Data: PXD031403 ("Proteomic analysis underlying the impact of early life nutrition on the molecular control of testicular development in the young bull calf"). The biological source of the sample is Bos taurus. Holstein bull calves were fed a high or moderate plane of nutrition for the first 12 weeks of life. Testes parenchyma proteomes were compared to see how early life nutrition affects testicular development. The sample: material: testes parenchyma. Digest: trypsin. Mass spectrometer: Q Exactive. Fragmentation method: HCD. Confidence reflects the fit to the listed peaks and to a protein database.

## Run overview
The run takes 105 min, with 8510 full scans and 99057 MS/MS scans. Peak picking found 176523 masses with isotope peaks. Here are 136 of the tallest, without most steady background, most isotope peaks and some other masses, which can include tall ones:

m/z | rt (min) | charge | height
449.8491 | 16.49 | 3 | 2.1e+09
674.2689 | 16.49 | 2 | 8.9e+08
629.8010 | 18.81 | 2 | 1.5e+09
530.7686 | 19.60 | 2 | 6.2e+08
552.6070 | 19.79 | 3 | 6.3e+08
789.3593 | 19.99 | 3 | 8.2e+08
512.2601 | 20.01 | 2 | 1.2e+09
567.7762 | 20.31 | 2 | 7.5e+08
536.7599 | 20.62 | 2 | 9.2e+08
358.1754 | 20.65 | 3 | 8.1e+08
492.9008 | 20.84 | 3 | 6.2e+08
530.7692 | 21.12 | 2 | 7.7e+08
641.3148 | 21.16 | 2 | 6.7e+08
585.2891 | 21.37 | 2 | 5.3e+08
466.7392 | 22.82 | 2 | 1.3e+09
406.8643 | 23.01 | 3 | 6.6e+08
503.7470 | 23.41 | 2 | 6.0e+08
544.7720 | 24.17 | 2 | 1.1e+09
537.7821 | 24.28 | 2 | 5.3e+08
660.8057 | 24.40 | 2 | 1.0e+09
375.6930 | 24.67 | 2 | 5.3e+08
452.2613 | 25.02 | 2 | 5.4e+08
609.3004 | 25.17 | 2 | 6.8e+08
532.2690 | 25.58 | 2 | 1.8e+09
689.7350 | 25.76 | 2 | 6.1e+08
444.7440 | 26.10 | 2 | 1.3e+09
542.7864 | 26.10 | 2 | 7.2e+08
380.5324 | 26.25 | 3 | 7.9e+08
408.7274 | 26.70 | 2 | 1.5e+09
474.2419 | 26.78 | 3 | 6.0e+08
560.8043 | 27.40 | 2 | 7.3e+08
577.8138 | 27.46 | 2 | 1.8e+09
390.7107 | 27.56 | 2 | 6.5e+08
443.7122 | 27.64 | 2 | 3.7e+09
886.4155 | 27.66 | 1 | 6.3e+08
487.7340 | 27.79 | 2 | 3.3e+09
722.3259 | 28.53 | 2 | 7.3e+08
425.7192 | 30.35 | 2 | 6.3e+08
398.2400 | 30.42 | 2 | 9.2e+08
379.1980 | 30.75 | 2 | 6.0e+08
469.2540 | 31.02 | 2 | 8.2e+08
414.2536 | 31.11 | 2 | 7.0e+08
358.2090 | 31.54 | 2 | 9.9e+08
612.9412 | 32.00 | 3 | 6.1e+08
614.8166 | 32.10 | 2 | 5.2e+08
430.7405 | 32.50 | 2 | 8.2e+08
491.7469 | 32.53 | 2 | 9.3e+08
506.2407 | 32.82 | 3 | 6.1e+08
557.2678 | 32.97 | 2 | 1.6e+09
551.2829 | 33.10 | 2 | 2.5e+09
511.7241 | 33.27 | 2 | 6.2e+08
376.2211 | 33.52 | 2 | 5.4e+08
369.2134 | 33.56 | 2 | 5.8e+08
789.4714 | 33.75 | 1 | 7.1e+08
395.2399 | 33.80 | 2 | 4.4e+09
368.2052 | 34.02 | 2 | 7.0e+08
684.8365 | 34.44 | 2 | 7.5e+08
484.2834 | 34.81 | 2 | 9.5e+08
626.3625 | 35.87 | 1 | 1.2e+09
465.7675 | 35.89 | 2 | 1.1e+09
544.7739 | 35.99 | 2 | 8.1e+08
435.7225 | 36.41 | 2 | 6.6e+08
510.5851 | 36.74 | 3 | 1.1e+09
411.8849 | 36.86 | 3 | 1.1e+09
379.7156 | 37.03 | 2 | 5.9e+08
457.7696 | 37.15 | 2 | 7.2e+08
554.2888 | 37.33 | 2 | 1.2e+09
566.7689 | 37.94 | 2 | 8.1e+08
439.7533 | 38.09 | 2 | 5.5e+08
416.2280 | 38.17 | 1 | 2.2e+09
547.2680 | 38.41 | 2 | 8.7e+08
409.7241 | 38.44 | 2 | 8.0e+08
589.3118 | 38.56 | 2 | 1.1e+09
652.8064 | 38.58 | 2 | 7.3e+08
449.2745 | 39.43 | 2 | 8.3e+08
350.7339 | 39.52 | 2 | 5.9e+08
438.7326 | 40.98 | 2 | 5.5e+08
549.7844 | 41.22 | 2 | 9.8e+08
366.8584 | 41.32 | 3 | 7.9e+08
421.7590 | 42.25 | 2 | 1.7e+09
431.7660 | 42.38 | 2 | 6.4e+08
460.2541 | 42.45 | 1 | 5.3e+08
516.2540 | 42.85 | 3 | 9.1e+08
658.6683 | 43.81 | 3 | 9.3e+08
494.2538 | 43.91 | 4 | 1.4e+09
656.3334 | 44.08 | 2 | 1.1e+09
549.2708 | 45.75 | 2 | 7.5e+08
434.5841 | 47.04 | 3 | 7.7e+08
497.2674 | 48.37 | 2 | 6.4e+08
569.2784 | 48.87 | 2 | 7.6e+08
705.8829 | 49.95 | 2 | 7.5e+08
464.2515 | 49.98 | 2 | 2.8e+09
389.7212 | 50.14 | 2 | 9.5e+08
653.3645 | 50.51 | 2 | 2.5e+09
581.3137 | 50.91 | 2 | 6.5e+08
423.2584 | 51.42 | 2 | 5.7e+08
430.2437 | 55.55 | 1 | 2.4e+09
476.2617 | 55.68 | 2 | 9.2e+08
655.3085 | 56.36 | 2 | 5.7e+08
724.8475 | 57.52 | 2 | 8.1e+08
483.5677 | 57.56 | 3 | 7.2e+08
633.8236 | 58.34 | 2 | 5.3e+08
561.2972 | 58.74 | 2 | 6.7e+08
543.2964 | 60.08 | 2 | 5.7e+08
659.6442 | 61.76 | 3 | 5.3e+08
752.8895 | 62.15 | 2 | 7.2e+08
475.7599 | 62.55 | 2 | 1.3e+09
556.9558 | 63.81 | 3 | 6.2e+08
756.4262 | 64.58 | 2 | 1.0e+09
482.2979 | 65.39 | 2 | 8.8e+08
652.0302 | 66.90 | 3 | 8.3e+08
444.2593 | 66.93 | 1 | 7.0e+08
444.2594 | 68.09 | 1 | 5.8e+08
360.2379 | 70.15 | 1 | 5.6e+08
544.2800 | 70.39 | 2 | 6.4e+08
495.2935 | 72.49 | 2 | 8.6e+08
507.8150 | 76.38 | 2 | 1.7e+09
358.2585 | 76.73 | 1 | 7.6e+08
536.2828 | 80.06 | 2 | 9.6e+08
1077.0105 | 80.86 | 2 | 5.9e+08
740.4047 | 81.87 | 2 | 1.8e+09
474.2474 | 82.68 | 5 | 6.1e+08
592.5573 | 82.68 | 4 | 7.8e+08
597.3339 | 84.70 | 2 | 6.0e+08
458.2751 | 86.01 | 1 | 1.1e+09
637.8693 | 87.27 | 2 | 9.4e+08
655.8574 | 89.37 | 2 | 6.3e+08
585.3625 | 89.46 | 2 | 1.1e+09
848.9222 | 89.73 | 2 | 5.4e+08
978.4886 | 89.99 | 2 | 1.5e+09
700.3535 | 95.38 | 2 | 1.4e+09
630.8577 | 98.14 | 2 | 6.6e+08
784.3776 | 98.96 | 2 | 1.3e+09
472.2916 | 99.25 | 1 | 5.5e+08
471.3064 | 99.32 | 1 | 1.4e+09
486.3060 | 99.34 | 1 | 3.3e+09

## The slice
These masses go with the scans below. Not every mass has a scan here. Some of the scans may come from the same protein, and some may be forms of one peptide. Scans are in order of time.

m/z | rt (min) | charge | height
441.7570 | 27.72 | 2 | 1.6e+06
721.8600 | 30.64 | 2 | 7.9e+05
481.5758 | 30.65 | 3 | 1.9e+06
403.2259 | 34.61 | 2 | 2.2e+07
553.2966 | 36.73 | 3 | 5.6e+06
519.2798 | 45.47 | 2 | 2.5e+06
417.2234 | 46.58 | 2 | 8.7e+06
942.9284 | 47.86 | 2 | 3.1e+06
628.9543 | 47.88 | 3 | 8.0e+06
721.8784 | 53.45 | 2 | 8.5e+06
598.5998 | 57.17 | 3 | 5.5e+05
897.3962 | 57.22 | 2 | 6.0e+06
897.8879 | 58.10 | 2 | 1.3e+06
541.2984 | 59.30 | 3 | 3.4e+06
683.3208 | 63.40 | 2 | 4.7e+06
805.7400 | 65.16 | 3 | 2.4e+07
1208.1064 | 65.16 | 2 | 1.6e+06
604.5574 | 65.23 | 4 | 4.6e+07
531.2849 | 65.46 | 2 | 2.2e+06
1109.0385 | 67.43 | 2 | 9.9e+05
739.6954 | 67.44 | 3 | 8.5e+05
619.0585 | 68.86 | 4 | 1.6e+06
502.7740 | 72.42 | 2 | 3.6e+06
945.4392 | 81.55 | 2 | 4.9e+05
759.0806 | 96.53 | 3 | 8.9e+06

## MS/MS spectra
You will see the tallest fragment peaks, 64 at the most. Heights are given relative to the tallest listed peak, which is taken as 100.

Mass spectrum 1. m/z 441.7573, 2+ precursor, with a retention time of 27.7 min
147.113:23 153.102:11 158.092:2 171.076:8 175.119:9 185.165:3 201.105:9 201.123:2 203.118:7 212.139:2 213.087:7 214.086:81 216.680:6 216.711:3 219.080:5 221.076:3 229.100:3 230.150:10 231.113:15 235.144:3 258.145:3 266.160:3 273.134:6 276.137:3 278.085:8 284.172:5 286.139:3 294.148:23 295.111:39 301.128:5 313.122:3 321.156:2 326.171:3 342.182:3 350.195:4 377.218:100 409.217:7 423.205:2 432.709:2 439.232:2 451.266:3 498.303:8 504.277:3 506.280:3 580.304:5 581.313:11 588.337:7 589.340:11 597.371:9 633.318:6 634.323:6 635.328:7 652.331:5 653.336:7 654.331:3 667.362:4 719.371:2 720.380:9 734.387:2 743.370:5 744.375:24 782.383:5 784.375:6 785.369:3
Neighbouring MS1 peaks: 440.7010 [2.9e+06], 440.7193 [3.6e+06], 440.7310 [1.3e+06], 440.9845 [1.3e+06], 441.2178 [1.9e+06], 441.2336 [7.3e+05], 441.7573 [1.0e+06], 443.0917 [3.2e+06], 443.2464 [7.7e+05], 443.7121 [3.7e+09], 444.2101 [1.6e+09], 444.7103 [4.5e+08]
Interpretation: GDIVTIHK
P(correct): 0.90
What each peak is: 147.113 is y1, 258.145 is a3, 266.160 is y2-18, 284.172 is y2, 286.139 is b3, 498.303 is y4, 597.371 is y5

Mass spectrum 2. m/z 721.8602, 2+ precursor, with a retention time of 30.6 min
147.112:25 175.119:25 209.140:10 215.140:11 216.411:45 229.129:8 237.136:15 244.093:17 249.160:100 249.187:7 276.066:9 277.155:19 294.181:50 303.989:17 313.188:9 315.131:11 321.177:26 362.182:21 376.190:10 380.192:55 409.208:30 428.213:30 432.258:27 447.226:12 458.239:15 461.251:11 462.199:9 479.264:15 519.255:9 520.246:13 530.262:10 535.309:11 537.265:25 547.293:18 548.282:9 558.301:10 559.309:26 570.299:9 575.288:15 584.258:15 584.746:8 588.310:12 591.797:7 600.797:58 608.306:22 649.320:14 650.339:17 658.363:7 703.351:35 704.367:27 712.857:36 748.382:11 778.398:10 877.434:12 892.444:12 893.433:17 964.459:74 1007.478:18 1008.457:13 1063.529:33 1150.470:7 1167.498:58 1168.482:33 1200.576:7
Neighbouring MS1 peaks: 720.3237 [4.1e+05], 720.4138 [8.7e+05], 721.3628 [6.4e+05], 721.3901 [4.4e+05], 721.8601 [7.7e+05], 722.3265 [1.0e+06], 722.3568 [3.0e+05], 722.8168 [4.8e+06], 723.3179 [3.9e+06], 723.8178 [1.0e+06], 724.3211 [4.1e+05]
Interpretation: EIHVSEVTENSAK
P(correct): 0.99
What each peak is: 147.112 is y1, 215.140 is a2, 362.182 is b3-18, 380.192 is b3, 461.251 is b4-18, 479.264 is b4, 530.262 is y5-18, 548.282 is b5-18, 591.797 is y11-18^2, 600.797 is y11^2, 649.320 is y6, 712.857 is precursor-18^2, 748.382 is y7, 877.434 is y8, 964.459 is y9, 1063.529 is y10, 1200.576 is y11

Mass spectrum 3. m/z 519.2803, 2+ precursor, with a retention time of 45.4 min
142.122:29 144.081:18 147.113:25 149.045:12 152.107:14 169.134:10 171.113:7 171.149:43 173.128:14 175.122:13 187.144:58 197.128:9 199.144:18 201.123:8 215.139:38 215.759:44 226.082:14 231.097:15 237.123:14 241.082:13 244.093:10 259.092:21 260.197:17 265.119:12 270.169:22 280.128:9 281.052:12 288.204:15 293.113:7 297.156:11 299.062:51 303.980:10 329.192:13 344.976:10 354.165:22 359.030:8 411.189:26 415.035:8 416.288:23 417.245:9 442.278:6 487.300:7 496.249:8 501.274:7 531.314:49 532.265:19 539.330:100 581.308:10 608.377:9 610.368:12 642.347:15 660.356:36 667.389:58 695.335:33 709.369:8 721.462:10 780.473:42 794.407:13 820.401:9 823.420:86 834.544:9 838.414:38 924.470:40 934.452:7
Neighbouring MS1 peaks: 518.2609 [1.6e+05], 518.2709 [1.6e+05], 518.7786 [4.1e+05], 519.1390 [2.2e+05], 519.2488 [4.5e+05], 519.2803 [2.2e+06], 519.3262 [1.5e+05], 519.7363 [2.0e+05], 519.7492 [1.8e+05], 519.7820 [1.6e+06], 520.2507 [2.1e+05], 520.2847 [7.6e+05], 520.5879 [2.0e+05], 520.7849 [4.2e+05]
Interpretation: LTYEN[Deamidated]GVLK
P(correct): 0.99
What each peak is: 147.113 is y1, 187.144 is a2, 197.128 is b2-18, 215.139 is b2, 260.197 is y2, 416.288 is y4, 531.314 is y5, 642.347 is y6-18, 660.356 is y6, 823.420 is y7, 924.470 is y8

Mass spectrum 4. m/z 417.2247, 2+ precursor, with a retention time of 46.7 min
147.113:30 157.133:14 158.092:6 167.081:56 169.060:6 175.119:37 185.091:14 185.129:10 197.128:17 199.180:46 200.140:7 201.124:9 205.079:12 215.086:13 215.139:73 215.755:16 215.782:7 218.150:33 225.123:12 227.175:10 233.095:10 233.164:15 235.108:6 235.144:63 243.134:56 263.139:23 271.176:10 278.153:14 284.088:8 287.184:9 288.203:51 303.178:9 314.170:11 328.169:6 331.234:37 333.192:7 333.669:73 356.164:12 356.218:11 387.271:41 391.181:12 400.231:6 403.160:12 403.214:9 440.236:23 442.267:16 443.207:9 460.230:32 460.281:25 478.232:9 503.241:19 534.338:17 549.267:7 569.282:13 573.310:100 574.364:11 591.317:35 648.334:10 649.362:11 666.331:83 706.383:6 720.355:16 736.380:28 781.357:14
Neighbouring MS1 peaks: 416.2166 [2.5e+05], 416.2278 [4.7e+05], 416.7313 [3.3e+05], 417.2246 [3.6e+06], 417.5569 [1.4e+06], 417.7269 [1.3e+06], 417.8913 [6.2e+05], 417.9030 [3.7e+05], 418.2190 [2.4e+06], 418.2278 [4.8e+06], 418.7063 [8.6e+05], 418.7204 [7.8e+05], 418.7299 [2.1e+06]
Interpretation: LELEMAK
P(correct): 0.70
Next best: LELAEMK (0.05)
The fragments do not clearly separate these candidates.
What each peak is, taking the likeliest candidate: 147.113 is y1, 200.140 is y2-18, 201.124 is y2-17, 215.139 is a2, 218.150 is y2, 225.123 is b2-18, 243.134 is b2, 356.218 is b3, 478.232 is y4, 573.310 is y5-18, 591.317 is y5, 720.355 is y6

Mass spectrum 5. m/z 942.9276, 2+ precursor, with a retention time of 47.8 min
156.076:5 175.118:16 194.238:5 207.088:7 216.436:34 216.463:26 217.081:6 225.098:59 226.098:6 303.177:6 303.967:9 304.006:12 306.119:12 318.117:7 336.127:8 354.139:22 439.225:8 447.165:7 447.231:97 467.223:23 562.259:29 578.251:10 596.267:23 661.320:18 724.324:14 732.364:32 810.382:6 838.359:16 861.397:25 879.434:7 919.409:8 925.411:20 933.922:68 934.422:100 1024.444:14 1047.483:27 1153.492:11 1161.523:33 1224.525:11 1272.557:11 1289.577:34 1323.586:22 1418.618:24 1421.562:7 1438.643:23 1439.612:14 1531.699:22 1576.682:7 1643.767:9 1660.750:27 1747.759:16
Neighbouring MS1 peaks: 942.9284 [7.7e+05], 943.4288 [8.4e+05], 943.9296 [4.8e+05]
Interpretation: HSELEQNWEAVDGSQR
P(correct): 0.99
What each peak is: 175.118 is y1, 207.088 is b2-18, 217.081 is internal-SE, 225.098 is b2, 303.177 is y2, 336.127 is b3-18, 354.139 is b3, 439.225 is a4, 447.231 is y4, 467.223 is b4, 562.259 is y5, 578.251 is b5-18, 596.267 is b5, 661.320 is y6, 724.324 is b6, 732.364 is y7, 838.359 is b7, 861.397 is y8, 933.922 is precursor-18^2, 934.422 is precursor-17^2, 1024.444 is b8, 1047.483 is y9, 1153.492 is b9, 1161.523 is y10, 1224.525 is b10, 1272.557 is y11-17, 1289.577 is y11, 1323.586 is b11, 1418.618 is y12, 1438.643 is b12, 1531.699 is y13, 1660.750 is y14, 1747.759 is y15

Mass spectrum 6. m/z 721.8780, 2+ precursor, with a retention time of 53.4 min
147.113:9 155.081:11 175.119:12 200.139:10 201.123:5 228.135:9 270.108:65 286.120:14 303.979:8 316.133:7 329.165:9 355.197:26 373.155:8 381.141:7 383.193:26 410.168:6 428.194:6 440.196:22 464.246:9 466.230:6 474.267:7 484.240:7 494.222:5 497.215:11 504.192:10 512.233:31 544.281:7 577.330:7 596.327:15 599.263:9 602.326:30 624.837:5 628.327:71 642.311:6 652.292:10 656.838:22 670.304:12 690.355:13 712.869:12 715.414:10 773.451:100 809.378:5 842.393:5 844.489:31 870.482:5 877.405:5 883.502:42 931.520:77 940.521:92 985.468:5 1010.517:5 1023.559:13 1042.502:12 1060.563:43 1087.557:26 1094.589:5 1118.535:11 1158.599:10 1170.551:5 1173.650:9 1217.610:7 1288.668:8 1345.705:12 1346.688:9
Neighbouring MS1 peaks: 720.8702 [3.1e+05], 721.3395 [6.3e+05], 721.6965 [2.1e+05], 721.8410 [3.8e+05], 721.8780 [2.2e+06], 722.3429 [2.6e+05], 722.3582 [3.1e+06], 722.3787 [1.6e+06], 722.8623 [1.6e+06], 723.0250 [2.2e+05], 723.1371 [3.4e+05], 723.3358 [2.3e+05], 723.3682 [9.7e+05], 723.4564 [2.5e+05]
Interpretation: PGDLESAPVLTTSR
P(correct): 0.99
What each peak is: 155.081 is b2, 175.119 is y1, 270.108 is b3, 355.197 is a4, 383.193 is b4, 464.246 is y4, 484.240 is a5, 494.222 is b5-18, 512.233 is b5, 577.330 is y5, 599.263 is b6, 642.311 is a7, 652.292 is b7-18, 670.304 is b7, 712.869 is precursor-18^2, 773.451 is y7, 844.489 is y8, 931.520 is y9, 1060.563 is y10, 1173.650 is y11, 1288.668 is y12, 1345.705 is y13

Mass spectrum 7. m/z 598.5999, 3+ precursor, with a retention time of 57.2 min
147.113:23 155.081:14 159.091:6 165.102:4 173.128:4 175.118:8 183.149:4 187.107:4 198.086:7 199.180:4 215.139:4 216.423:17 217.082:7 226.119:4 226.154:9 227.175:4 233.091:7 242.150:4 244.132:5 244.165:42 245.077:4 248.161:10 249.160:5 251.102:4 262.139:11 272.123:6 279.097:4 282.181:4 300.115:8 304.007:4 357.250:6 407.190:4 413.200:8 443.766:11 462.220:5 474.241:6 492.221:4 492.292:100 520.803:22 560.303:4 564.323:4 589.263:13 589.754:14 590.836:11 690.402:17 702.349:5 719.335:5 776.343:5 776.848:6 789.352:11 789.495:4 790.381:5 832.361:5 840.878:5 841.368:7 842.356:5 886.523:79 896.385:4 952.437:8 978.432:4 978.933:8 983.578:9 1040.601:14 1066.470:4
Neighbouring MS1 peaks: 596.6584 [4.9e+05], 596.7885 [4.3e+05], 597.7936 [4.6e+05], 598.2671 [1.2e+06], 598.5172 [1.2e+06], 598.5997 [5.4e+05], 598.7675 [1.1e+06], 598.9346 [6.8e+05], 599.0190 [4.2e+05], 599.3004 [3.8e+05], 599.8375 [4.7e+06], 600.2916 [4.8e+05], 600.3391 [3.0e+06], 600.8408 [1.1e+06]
Interpretation: SEGGPGGNWYSLDNGGAR
P(correct): 0.90
What each peak is: 159.091 is Imm-W, 175.118 is y1, 217.082 is b2, 474.241 is y5, 589.263 is y6, 702.349 is y7, 789.352 is y16^2, 842.356 is b9, 952.437 is y9

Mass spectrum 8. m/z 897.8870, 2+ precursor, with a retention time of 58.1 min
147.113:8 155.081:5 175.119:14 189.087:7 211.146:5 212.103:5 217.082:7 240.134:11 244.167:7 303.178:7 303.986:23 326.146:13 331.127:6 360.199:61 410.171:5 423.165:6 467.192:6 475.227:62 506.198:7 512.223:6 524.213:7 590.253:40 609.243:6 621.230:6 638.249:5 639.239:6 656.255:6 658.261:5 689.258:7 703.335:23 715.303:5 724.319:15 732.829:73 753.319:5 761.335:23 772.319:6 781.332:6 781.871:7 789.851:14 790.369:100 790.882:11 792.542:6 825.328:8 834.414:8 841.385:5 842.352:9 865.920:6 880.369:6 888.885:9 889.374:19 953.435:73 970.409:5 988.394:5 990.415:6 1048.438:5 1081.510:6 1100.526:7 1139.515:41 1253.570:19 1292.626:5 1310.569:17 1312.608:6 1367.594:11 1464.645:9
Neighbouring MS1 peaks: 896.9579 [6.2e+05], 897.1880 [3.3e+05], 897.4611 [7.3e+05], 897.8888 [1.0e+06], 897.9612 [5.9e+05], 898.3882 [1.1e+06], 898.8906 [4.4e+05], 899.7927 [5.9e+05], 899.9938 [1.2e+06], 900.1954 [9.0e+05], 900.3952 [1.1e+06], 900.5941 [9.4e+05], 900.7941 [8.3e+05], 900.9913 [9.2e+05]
Against scan 7, this peptide measures about 0.98 Da heavier. The peaks in common include scan 7's b2, b9 and y1. Moved by the same mass, divided by the ion's charge: scan 7's y5 to 475.227, y6 to 590.253, y7 to 703.335, y9 to 953.435, y16^2 to 789.851.
Interpretation: SEGGPGGNWYSLDN[Deamidated]GGAR
P(correct): 0.99
What each peak is: 155.081 is internal-GP, 175.119 is y1, 189.087 is a2, 212.103 is internal-GGP, 217.082 is b2, 303.178 is y3, 326.146 is internal-PGGN, 331.127 is b4, 360.199 is y4, 410.171 is b5-18, 467.192 is b6-18, 475.227 is y5, 512.223 is internal-PGGNW, 524.213 is b7-18, 590.253 is y6, 638.249 is b8-18, 639.239 is b8-17, 656.255 is b8, 703.335 is y7, 724.319 is y14-17^2, 732.829 is y14^2, 761.335 is y15^2, 781.332 is y16-17^2, 789.851 is y16^2, 790.369 is y8, 825.328 is b9-17, 842.352 is b9, 888.885 is precursor-18^2, 889.374 is precursor-17^2, 953.435 is y9, 988.394 is b10-17, 1139.515 is y10, 1253.570 is y11, 1310.569 is y12, 1367.594 is y13, 1464.645 is y14

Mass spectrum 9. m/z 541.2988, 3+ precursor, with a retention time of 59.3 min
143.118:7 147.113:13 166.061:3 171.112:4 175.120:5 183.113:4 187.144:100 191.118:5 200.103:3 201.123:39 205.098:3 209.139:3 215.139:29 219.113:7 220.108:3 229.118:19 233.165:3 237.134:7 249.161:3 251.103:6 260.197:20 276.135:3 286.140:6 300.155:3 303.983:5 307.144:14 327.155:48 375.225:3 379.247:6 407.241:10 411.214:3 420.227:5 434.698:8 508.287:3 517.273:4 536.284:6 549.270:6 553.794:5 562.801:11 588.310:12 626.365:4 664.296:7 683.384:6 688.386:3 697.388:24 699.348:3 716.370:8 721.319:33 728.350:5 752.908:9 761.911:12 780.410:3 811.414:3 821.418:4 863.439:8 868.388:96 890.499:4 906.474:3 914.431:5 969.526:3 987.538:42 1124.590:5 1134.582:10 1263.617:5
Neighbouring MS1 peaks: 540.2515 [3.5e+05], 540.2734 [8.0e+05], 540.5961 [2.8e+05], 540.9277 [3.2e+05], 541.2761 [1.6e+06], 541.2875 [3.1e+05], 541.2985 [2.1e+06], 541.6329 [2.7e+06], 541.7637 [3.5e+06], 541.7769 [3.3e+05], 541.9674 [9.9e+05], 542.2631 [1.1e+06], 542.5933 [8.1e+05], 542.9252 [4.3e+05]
Interpretation: VEGIVHPTTAEIDLK
P(correct): 0.99
What each peak is: 147.113 is y1, 201.123 is a2, 229.118 is b2, 260.197 is y2, 286.140 is b3, 300.155 is internal-EGI, 375.225 is y3, 407.241 is internal-GIVH, 553.794 is y10-18^2, 562.801 is y10^2, 688.386 is y6, 697.388 is y13^2, 752.908 is y14-18^2, 761.911 is y14^2, 969.526 is y9-18, 987.538 is y9, 1124.590 is y10, 1134.582 is b11
Looks chimeric with: FAFQAEVNR/2 at m/z 541.28, with 175.120 is y1, 219.113 is b2, 517.273 is y4, 588.310 is y5, 716.370 is y6, 863.439 is y7

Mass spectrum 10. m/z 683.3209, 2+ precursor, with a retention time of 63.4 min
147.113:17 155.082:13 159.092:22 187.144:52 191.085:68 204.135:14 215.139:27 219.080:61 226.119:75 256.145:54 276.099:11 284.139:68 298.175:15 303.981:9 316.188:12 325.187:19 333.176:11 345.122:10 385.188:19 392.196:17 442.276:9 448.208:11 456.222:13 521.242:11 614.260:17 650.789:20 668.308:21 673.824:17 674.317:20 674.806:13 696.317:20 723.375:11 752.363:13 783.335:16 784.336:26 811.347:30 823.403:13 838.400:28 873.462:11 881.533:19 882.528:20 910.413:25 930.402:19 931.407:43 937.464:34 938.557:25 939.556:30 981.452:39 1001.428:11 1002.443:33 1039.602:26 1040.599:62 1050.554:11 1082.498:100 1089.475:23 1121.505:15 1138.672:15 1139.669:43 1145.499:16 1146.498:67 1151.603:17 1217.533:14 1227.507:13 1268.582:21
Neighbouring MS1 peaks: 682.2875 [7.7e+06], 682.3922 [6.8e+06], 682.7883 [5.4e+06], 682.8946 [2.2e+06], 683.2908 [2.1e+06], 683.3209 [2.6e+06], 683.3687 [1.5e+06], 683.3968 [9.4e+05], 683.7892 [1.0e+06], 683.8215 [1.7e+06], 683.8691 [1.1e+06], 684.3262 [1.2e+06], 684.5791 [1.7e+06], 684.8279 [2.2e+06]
Interpretation: PWTAVDTFDEGK
P(correct): 0.99
What each peak is: 147.113 is y1, 159.092 is Imm-W, 204.135 is y2, 256.145 is a2, 284.139 is b2, 333.176 is y3, 385.188 is b3, 448.208 is y4, 456.222 is b4, 674.317 is precursor-18^2, 674.806 is precursor-17^2, 696.317 is y6, 811.347 is y7, 910.413 is y8, 981.452 is y9, 1082.498 is y10, 1268.582 is y11

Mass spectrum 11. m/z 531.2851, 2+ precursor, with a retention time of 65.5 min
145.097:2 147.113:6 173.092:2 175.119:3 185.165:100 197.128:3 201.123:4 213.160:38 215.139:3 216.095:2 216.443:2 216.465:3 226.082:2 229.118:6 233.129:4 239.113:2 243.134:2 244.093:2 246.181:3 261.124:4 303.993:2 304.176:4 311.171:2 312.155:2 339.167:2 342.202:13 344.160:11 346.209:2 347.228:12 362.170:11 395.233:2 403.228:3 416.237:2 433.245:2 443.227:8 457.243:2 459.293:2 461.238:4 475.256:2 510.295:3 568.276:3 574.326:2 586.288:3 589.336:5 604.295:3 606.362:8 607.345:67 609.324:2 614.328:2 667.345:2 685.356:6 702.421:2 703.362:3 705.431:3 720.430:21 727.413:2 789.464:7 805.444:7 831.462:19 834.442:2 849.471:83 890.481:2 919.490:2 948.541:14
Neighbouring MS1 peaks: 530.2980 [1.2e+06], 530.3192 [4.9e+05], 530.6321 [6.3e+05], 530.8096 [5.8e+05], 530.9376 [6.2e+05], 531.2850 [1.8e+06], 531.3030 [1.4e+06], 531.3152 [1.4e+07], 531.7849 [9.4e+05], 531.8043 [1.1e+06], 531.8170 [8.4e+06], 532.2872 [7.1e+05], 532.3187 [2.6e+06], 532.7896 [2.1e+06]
Interpretation: AANPVDFLSK
P(correct): 0.90
What each peak is: 147.113 is y1, 239.113 is b3-18, 347.228 is y3, 403.228 is y7^2, 568.276 is b6, 609.324 is y5, 805.444 is y7, 919.490 is y8
Looks chimeric with: LVELPYTVK/2 at m/z 531.32, with 213.160 is b2, 246.181 is y2, 342.202 is b3, 510.295 is y4, 607.345 is y5, 720.430 is y6, 849.471 is y7, 948.541 is y8

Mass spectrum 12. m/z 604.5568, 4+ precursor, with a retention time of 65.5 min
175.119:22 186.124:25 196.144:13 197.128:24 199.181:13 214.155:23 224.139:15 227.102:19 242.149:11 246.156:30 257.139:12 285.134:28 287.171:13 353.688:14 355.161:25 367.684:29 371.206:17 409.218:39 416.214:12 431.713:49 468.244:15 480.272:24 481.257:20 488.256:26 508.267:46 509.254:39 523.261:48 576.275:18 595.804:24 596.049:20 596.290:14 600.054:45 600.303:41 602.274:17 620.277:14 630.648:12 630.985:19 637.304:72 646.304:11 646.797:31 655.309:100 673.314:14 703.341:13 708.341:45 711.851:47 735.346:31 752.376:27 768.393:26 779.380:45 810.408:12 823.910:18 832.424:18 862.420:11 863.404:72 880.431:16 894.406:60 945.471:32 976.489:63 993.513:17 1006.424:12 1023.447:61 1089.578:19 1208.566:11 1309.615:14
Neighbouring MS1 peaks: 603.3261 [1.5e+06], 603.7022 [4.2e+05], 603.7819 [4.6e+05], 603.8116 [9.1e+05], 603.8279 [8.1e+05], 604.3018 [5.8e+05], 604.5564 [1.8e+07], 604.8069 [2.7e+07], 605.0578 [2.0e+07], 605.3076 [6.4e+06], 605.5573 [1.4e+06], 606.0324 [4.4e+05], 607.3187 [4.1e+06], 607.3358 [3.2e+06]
Interpretation: QLFHPEQLITGKEDAANNYAR
P(correct): 0.99
What each peak is: 175.119 is y1, 186.124 is internal-GK, 214.155 is a2, 224.139 is b2-18, 227.102 is internal-PE, 242.149 is b2, 246.156 is y2, 257.139 is internal-FH-28, 285.134 is internal-FH, 287.171 is internal-TGK, 355.161 is internal-PEQ, 367.684 is b6-18^2, 371.206 is b3-18, 409.218 is y3, 416.214 is internal-TGKE, 431.713 is b7-18^2, 468.244 is internal-PEQL, 488.256 is b8-18^2, 508.267 is b4-18, 509.254 is b4-17, 523.261 is y4, 576.275 is y10^2, 600.054 is precursor-18^4, 600.303 is precursor-17^4, 620.277 is y5-17, 630.648 is y17^3, 630.985 is y17^3 M+1, 637.304 is y5, 646.304 is y12-18^2, 646.797 is y12-17^2, 655.309 is y12^2, 703.341 is y13-17^2, 708.341 is y6, 711.851 is y13^2, 735.346 is b6-17, 752.376 is b6, 768.393 is y14^2, 779.380 is y7, 810.408 is b14-17^2, 823.910 is y15-17^2, 832.424 is y15^2, 862.420 is b7-18, 863.404 is b7-17, 880.431 is b7, 894.406 is y8, 945.471 is y17^2, 976.489 is b8-17, 993.513 is b8, 1006.424 is y9-17, 1023.447 is y9, 1089.578 is b9-17, 1208.566 is y11, 1309.615 is y12

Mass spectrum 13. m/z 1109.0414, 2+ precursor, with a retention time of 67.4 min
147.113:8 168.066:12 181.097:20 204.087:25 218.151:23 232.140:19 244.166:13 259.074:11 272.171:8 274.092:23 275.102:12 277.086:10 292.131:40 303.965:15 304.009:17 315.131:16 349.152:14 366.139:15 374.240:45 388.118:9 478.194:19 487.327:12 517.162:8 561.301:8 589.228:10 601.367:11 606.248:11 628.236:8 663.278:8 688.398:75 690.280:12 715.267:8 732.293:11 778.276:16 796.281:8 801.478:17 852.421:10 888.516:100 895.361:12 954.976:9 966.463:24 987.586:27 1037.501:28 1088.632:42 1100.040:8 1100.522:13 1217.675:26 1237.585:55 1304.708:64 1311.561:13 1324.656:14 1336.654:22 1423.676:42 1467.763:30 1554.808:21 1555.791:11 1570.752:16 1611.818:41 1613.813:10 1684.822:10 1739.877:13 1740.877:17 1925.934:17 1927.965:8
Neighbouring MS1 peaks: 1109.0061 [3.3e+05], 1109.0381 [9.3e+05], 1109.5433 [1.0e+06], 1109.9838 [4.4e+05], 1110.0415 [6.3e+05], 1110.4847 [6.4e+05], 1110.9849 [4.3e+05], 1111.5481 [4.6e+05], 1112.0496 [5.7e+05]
Interpretation: YQGEQGSYSETVSISNLGVAK
P(correct): 0.99
What each peak is: 147.113 is y1, 218.151 is y2, 275.102 is b2-17, 292.131 is b2, 315.131 is internal-QGE, 349.152 is b3, 374.240 is y4, 478.194 is b4, 487.327 is y5, 589.228 is b5-17, 601.367 is y6, 606.248 is b5, 663.278 is b6, 688.398 is y7, 732.293 is b7-18, 801.478 is y8, 888.516 is y9, 895.361 is b8-18, 954.976 is y19-17^2, 987.586 is y10, 1088.632 is y11, 1100.040 is precursor-18^2, 1100.522 is precursor-17^2, 1217.675 is y12, 1304.708 is y13, 1311.561 is b12-18, 1467.763 is y14, 1554.808 is y15, 1611.818 is y16, 1739.877 is y17, 1740.877 is y17 M+1, 1925.934 is y19
Looks chimeric with: EM[Oxidation]EENFSVEAANYQDTIGR/2 at m/z 1109.98, with 232.140 is y2, 277.086 is b2, 561.301 is y5, 796.281 is b6, 852.421 is y7, 966.463 is y8, 1037.501 is y9, 1237.585 is y11, 1336.654 is y12, 1423.676 is y13, 1570.752 is y14

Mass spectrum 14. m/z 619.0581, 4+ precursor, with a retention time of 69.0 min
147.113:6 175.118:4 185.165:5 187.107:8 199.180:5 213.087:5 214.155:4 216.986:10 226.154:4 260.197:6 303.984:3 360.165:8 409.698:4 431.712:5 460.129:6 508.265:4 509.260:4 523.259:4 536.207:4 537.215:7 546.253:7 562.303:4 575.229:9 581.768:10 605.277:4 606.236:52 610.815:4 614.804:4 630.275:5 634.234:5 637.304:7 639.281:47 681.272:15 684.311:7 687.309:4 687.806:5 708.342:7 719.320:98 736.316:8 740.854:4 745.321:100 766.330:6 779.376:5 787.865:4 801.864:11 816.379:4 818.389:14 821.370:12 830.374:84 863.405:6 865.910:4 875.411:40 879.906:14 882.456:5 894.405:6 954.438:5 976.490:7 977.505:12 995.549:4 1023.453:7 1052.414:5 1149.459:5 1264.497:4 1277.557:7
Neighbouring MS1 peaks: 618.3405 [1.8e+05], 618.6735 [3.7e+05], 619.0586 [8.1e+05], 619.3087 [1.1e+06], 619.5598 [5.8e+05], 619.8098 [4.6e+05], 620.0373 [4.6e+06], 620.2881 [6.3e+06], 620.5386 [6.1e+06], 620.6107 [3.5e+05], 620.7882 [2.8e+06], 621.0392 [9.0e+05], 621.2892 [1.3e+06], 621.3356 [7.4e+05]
Interpretation: QLFHPEQLITGK[Carboxymethyl]EDAANNYAR
P(correct): 0.40
What each peak is: 175.118 is y1, 214.155 is a2, 431.712 is b7-18^2, 508.265 is b4-18, 523.259 is y4, 605.277 is y10^2, 614.804 is precursor-17^4, 637.304 is y5, 684.311 is y12^2, 708.342 is y6, 740.854 is y13^2, 779.376 is y7, 863.405 is b7-17, 894.405 is y8, 976.490 is b8-17, 1023.453 is y9

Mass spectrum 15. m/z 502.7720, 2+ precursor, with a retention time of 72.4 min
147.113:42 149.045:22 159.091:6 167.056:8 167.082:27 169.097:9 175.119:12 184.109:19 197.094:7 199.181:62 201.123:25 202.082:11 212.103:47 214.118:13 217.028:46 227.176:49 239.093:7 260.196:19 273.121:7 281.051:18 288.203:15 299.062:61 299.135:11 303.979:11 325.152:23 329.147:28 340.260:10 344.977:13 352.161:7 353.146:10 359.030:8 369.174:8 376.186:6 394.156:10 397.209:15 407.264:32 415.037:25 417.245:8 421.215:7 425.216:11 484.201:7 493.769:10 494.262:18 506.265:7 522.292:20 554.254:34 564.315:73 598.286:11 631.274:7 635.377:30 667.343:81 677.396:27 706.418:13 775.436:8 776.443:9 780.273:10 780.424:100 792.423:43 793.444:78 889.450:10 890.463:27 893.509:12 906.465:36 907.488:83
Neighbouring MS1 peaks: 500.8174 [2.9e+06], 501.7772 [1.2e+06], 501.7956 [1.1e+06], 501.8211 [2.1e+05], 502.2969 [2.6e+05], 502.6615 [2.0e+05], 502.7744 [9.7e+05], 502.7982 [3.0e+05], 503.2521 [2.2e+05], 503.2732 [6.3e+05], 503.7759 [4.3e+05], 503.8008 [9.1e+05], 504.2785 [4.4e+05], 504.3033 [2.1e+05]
Interpretation: PNSALDFLK
P(correct): 0.99
What each peak is: 147.113 is y1, 184.109 is a2, 212.103 is b2, 260.196 is y2, 273.121 is internal-NSA, 299.135 is b3, 352.161 is b4-18, 353.146 is b4-17, 376.186 is internal-LDF, 407.264 is y3, 493.769 is precursor-18^2, 494.262 is precursor-17^2, 522.292 is y4, 598.286 is b6, 635.377 is y5, 706.418 is y6, 775.436 is y7-18, 793.444 is y7, 890.463 is y8-17, 907.488 is y8

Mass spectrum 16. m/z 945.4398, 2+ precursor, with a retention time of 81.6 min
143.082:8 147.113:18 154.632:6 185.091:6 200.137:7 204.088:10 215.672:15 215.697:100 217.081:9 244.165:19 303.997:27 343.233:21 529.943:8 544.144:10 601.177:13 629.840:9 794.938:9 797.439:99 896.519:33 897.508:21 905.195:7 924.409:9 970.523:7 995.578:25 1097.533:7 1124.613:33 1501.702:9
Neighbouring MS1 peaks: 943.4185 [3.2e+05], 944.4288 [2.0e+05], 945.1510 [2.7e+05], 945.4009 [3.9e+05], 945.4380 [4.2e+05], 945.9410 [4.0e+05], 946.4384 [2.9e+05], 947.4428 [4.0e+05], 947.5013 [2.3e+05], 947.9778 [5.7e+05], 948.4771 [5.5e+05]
Interpretation: SEDDDGFEVVPIEDPVK
P(correct): 0.90
What each peak is: 147.113 is y1, 217.081 is b2, 343.233 is y3, 544.144 is b5-18, 601.177 is b6-18, 797.439 is y7, 896.519 is y8, 995.578 is y9, 1124.613 is y10

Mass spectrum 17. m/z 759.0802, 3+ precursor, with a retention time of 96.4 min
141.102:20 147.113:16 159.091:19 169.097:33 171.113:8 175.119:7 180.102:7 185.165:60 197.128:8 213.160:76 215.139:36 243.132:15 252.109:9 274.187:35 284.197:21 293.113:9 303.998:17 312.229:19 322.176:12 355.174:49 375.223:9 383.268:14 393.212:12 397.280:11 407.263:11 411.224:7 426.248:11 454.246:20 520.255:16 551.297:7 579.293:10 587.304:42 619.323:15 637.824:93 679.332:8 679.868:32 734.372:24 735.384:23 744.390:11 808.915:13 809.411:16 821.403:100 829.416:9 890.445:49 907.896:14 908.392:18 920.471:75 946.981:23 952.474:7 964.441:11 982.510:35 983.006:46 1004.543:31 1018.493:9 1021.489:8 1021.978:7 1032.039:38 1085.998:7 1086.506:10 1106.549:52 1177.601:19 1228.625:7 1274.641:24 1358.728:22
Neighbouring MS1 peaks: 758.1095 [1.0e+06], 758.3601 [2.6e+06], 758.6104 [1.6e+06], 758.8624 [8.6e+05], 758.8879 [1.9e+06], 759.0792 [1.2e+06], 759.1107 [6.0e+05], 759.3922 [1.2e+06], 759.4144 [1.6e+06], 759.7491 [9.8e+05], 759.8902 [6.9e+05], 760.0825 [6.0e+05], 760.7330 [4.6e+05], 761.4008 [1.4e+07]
Interpretation: VLVALYEEPEKPNSALDFLK
P(correct): 0.99
What each peak is: 147.113 is y1, 185.165 is a2, 213.160 is b2, 284.197 is internal-LVA, 312.229 is b3, 383.268 is b4, 397.280 is internal-LVAL, 407.263 is y3, 454.246 is y8^2, 679.868 is y12^2, 735.384 is y13-18^2, 744.390 is y13^2, 808.915 is y14^2, 809.411 is y14^2 M+1, 890.445 is y15^2, 946.981 is y16^2, 982.510 is y17^2, 983.006 is y17^2 M+1, 1004.543 is y9, 1032.039 is y18^2, 1358.728 is y12
Looks chimeric with: ELPAWVSFPDVEK/2 at m/z 758.89, with 243.132 is b2, 375.223 is y3, 411.224 is b4, 587.304 is y5, 734.372 is y6, 821.403 is y7, 920.471 is y8, 1106.549 is y9, 1274.641 is y11

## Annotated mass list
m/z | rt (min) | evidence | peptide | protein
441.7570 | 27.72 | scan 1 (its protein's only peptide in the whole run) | GDIVTIHK | NOSTRIN (rests on one peptide)
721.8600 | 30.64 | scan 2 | EIHVSEVTENSAK | COL6A3
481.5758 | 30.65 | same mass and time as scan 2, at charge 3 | EIHVSEVTENSAK | COL6A3
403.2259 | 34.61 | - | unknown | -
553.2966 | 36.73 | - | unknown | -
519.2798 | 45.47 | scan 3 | LTYEN[Deamidated]GVLK | IGF2R
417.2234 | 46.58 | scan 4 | LELEMAK (uncertain) | -
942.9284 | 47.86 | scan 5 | HSELEQNWEAVDGSQR | IGF2R
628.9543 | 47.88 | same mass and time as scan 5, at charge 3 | HSELEQNWEAVDGSQR | IGF2R
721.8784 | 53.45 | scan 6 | PGDLESAPVLTTSR | IGF2R
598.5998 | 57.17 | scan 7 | SEGGPGGNWYSLDNGGAR | IGF2R
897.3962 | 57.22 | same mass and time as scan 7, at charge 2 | SEGGPGGNWYSLDNGGAR | IGF2R
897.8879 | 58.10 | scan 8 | SEGGPGGNWYSLDN[Deamidated]GGAR | IGF2R
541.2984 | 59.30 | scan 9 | VEGIVHPTTAEIDLK | MACROH2A2
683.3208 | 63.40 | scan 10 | PWTAVDTFDEGK | IGF2R
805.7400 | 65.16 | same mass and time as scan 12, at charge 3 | QLFHPEQLITGKEDAANNYAR | Tubulin alpha-1B chain (P81947) (or a close relative)
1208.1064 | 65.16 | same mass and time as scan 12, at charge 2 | QLFHPEQLITGKEDAANNYAR | Tubulin alpha-1B chain (P81947) (or a close relative)
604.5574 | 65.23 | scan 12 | QLFHPEQLITGKEDAANNYAR | Tubulin alpha-1B chain (P81947) (or a close relative)
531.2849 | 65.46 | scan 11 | AANPVDFLSK | FTSJ3
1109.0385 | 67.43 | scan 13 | YQGEQGSYSETVSISNLGVAK | IGF2R
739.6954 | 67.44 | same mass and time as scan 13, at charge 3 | YQGEQGSYSETVSISNLGVAK | IGF2R
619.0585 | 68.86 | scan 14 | QLFHPEQLITGK[Carboxymethyl]EDAANNYAR (only a guess) | Tubulin alpha-1B chain (P81947) (or a close relative), if the peptide is right
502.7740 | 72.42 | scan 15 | PNSALDFLK | MYCBP
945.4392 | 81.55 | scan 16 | SEDDDGFEVVPIEDPVK | FTSJ3
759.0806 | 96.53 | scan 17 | VLVALYEEPEKPNSALDFLK | MYCBP

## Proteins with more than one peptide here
- Scans 3, 5, 6, 7, 8, 10 and 13: 6 peptides of Cation-independent mannose-6-phosphate receptor (IGF2R, P08169). These scans cover residues 501-516, 597-610, 794-811, 842-862, 1114-1125 and 1311-1319 of its 2499 residues.
- Scans 11 and 16: 2 peptides of pre-rRNA processing protein FTSJ3 (FTSJ3, Q17QE8). These scans cover residues 260-269 and 630-646 of its 834 residues.
- Scans 15 and 17: 2 peptides of c-Myc-binding protein (MYCBP, Q2TBP7). These scans cover residues 30-49 of its 103 residues.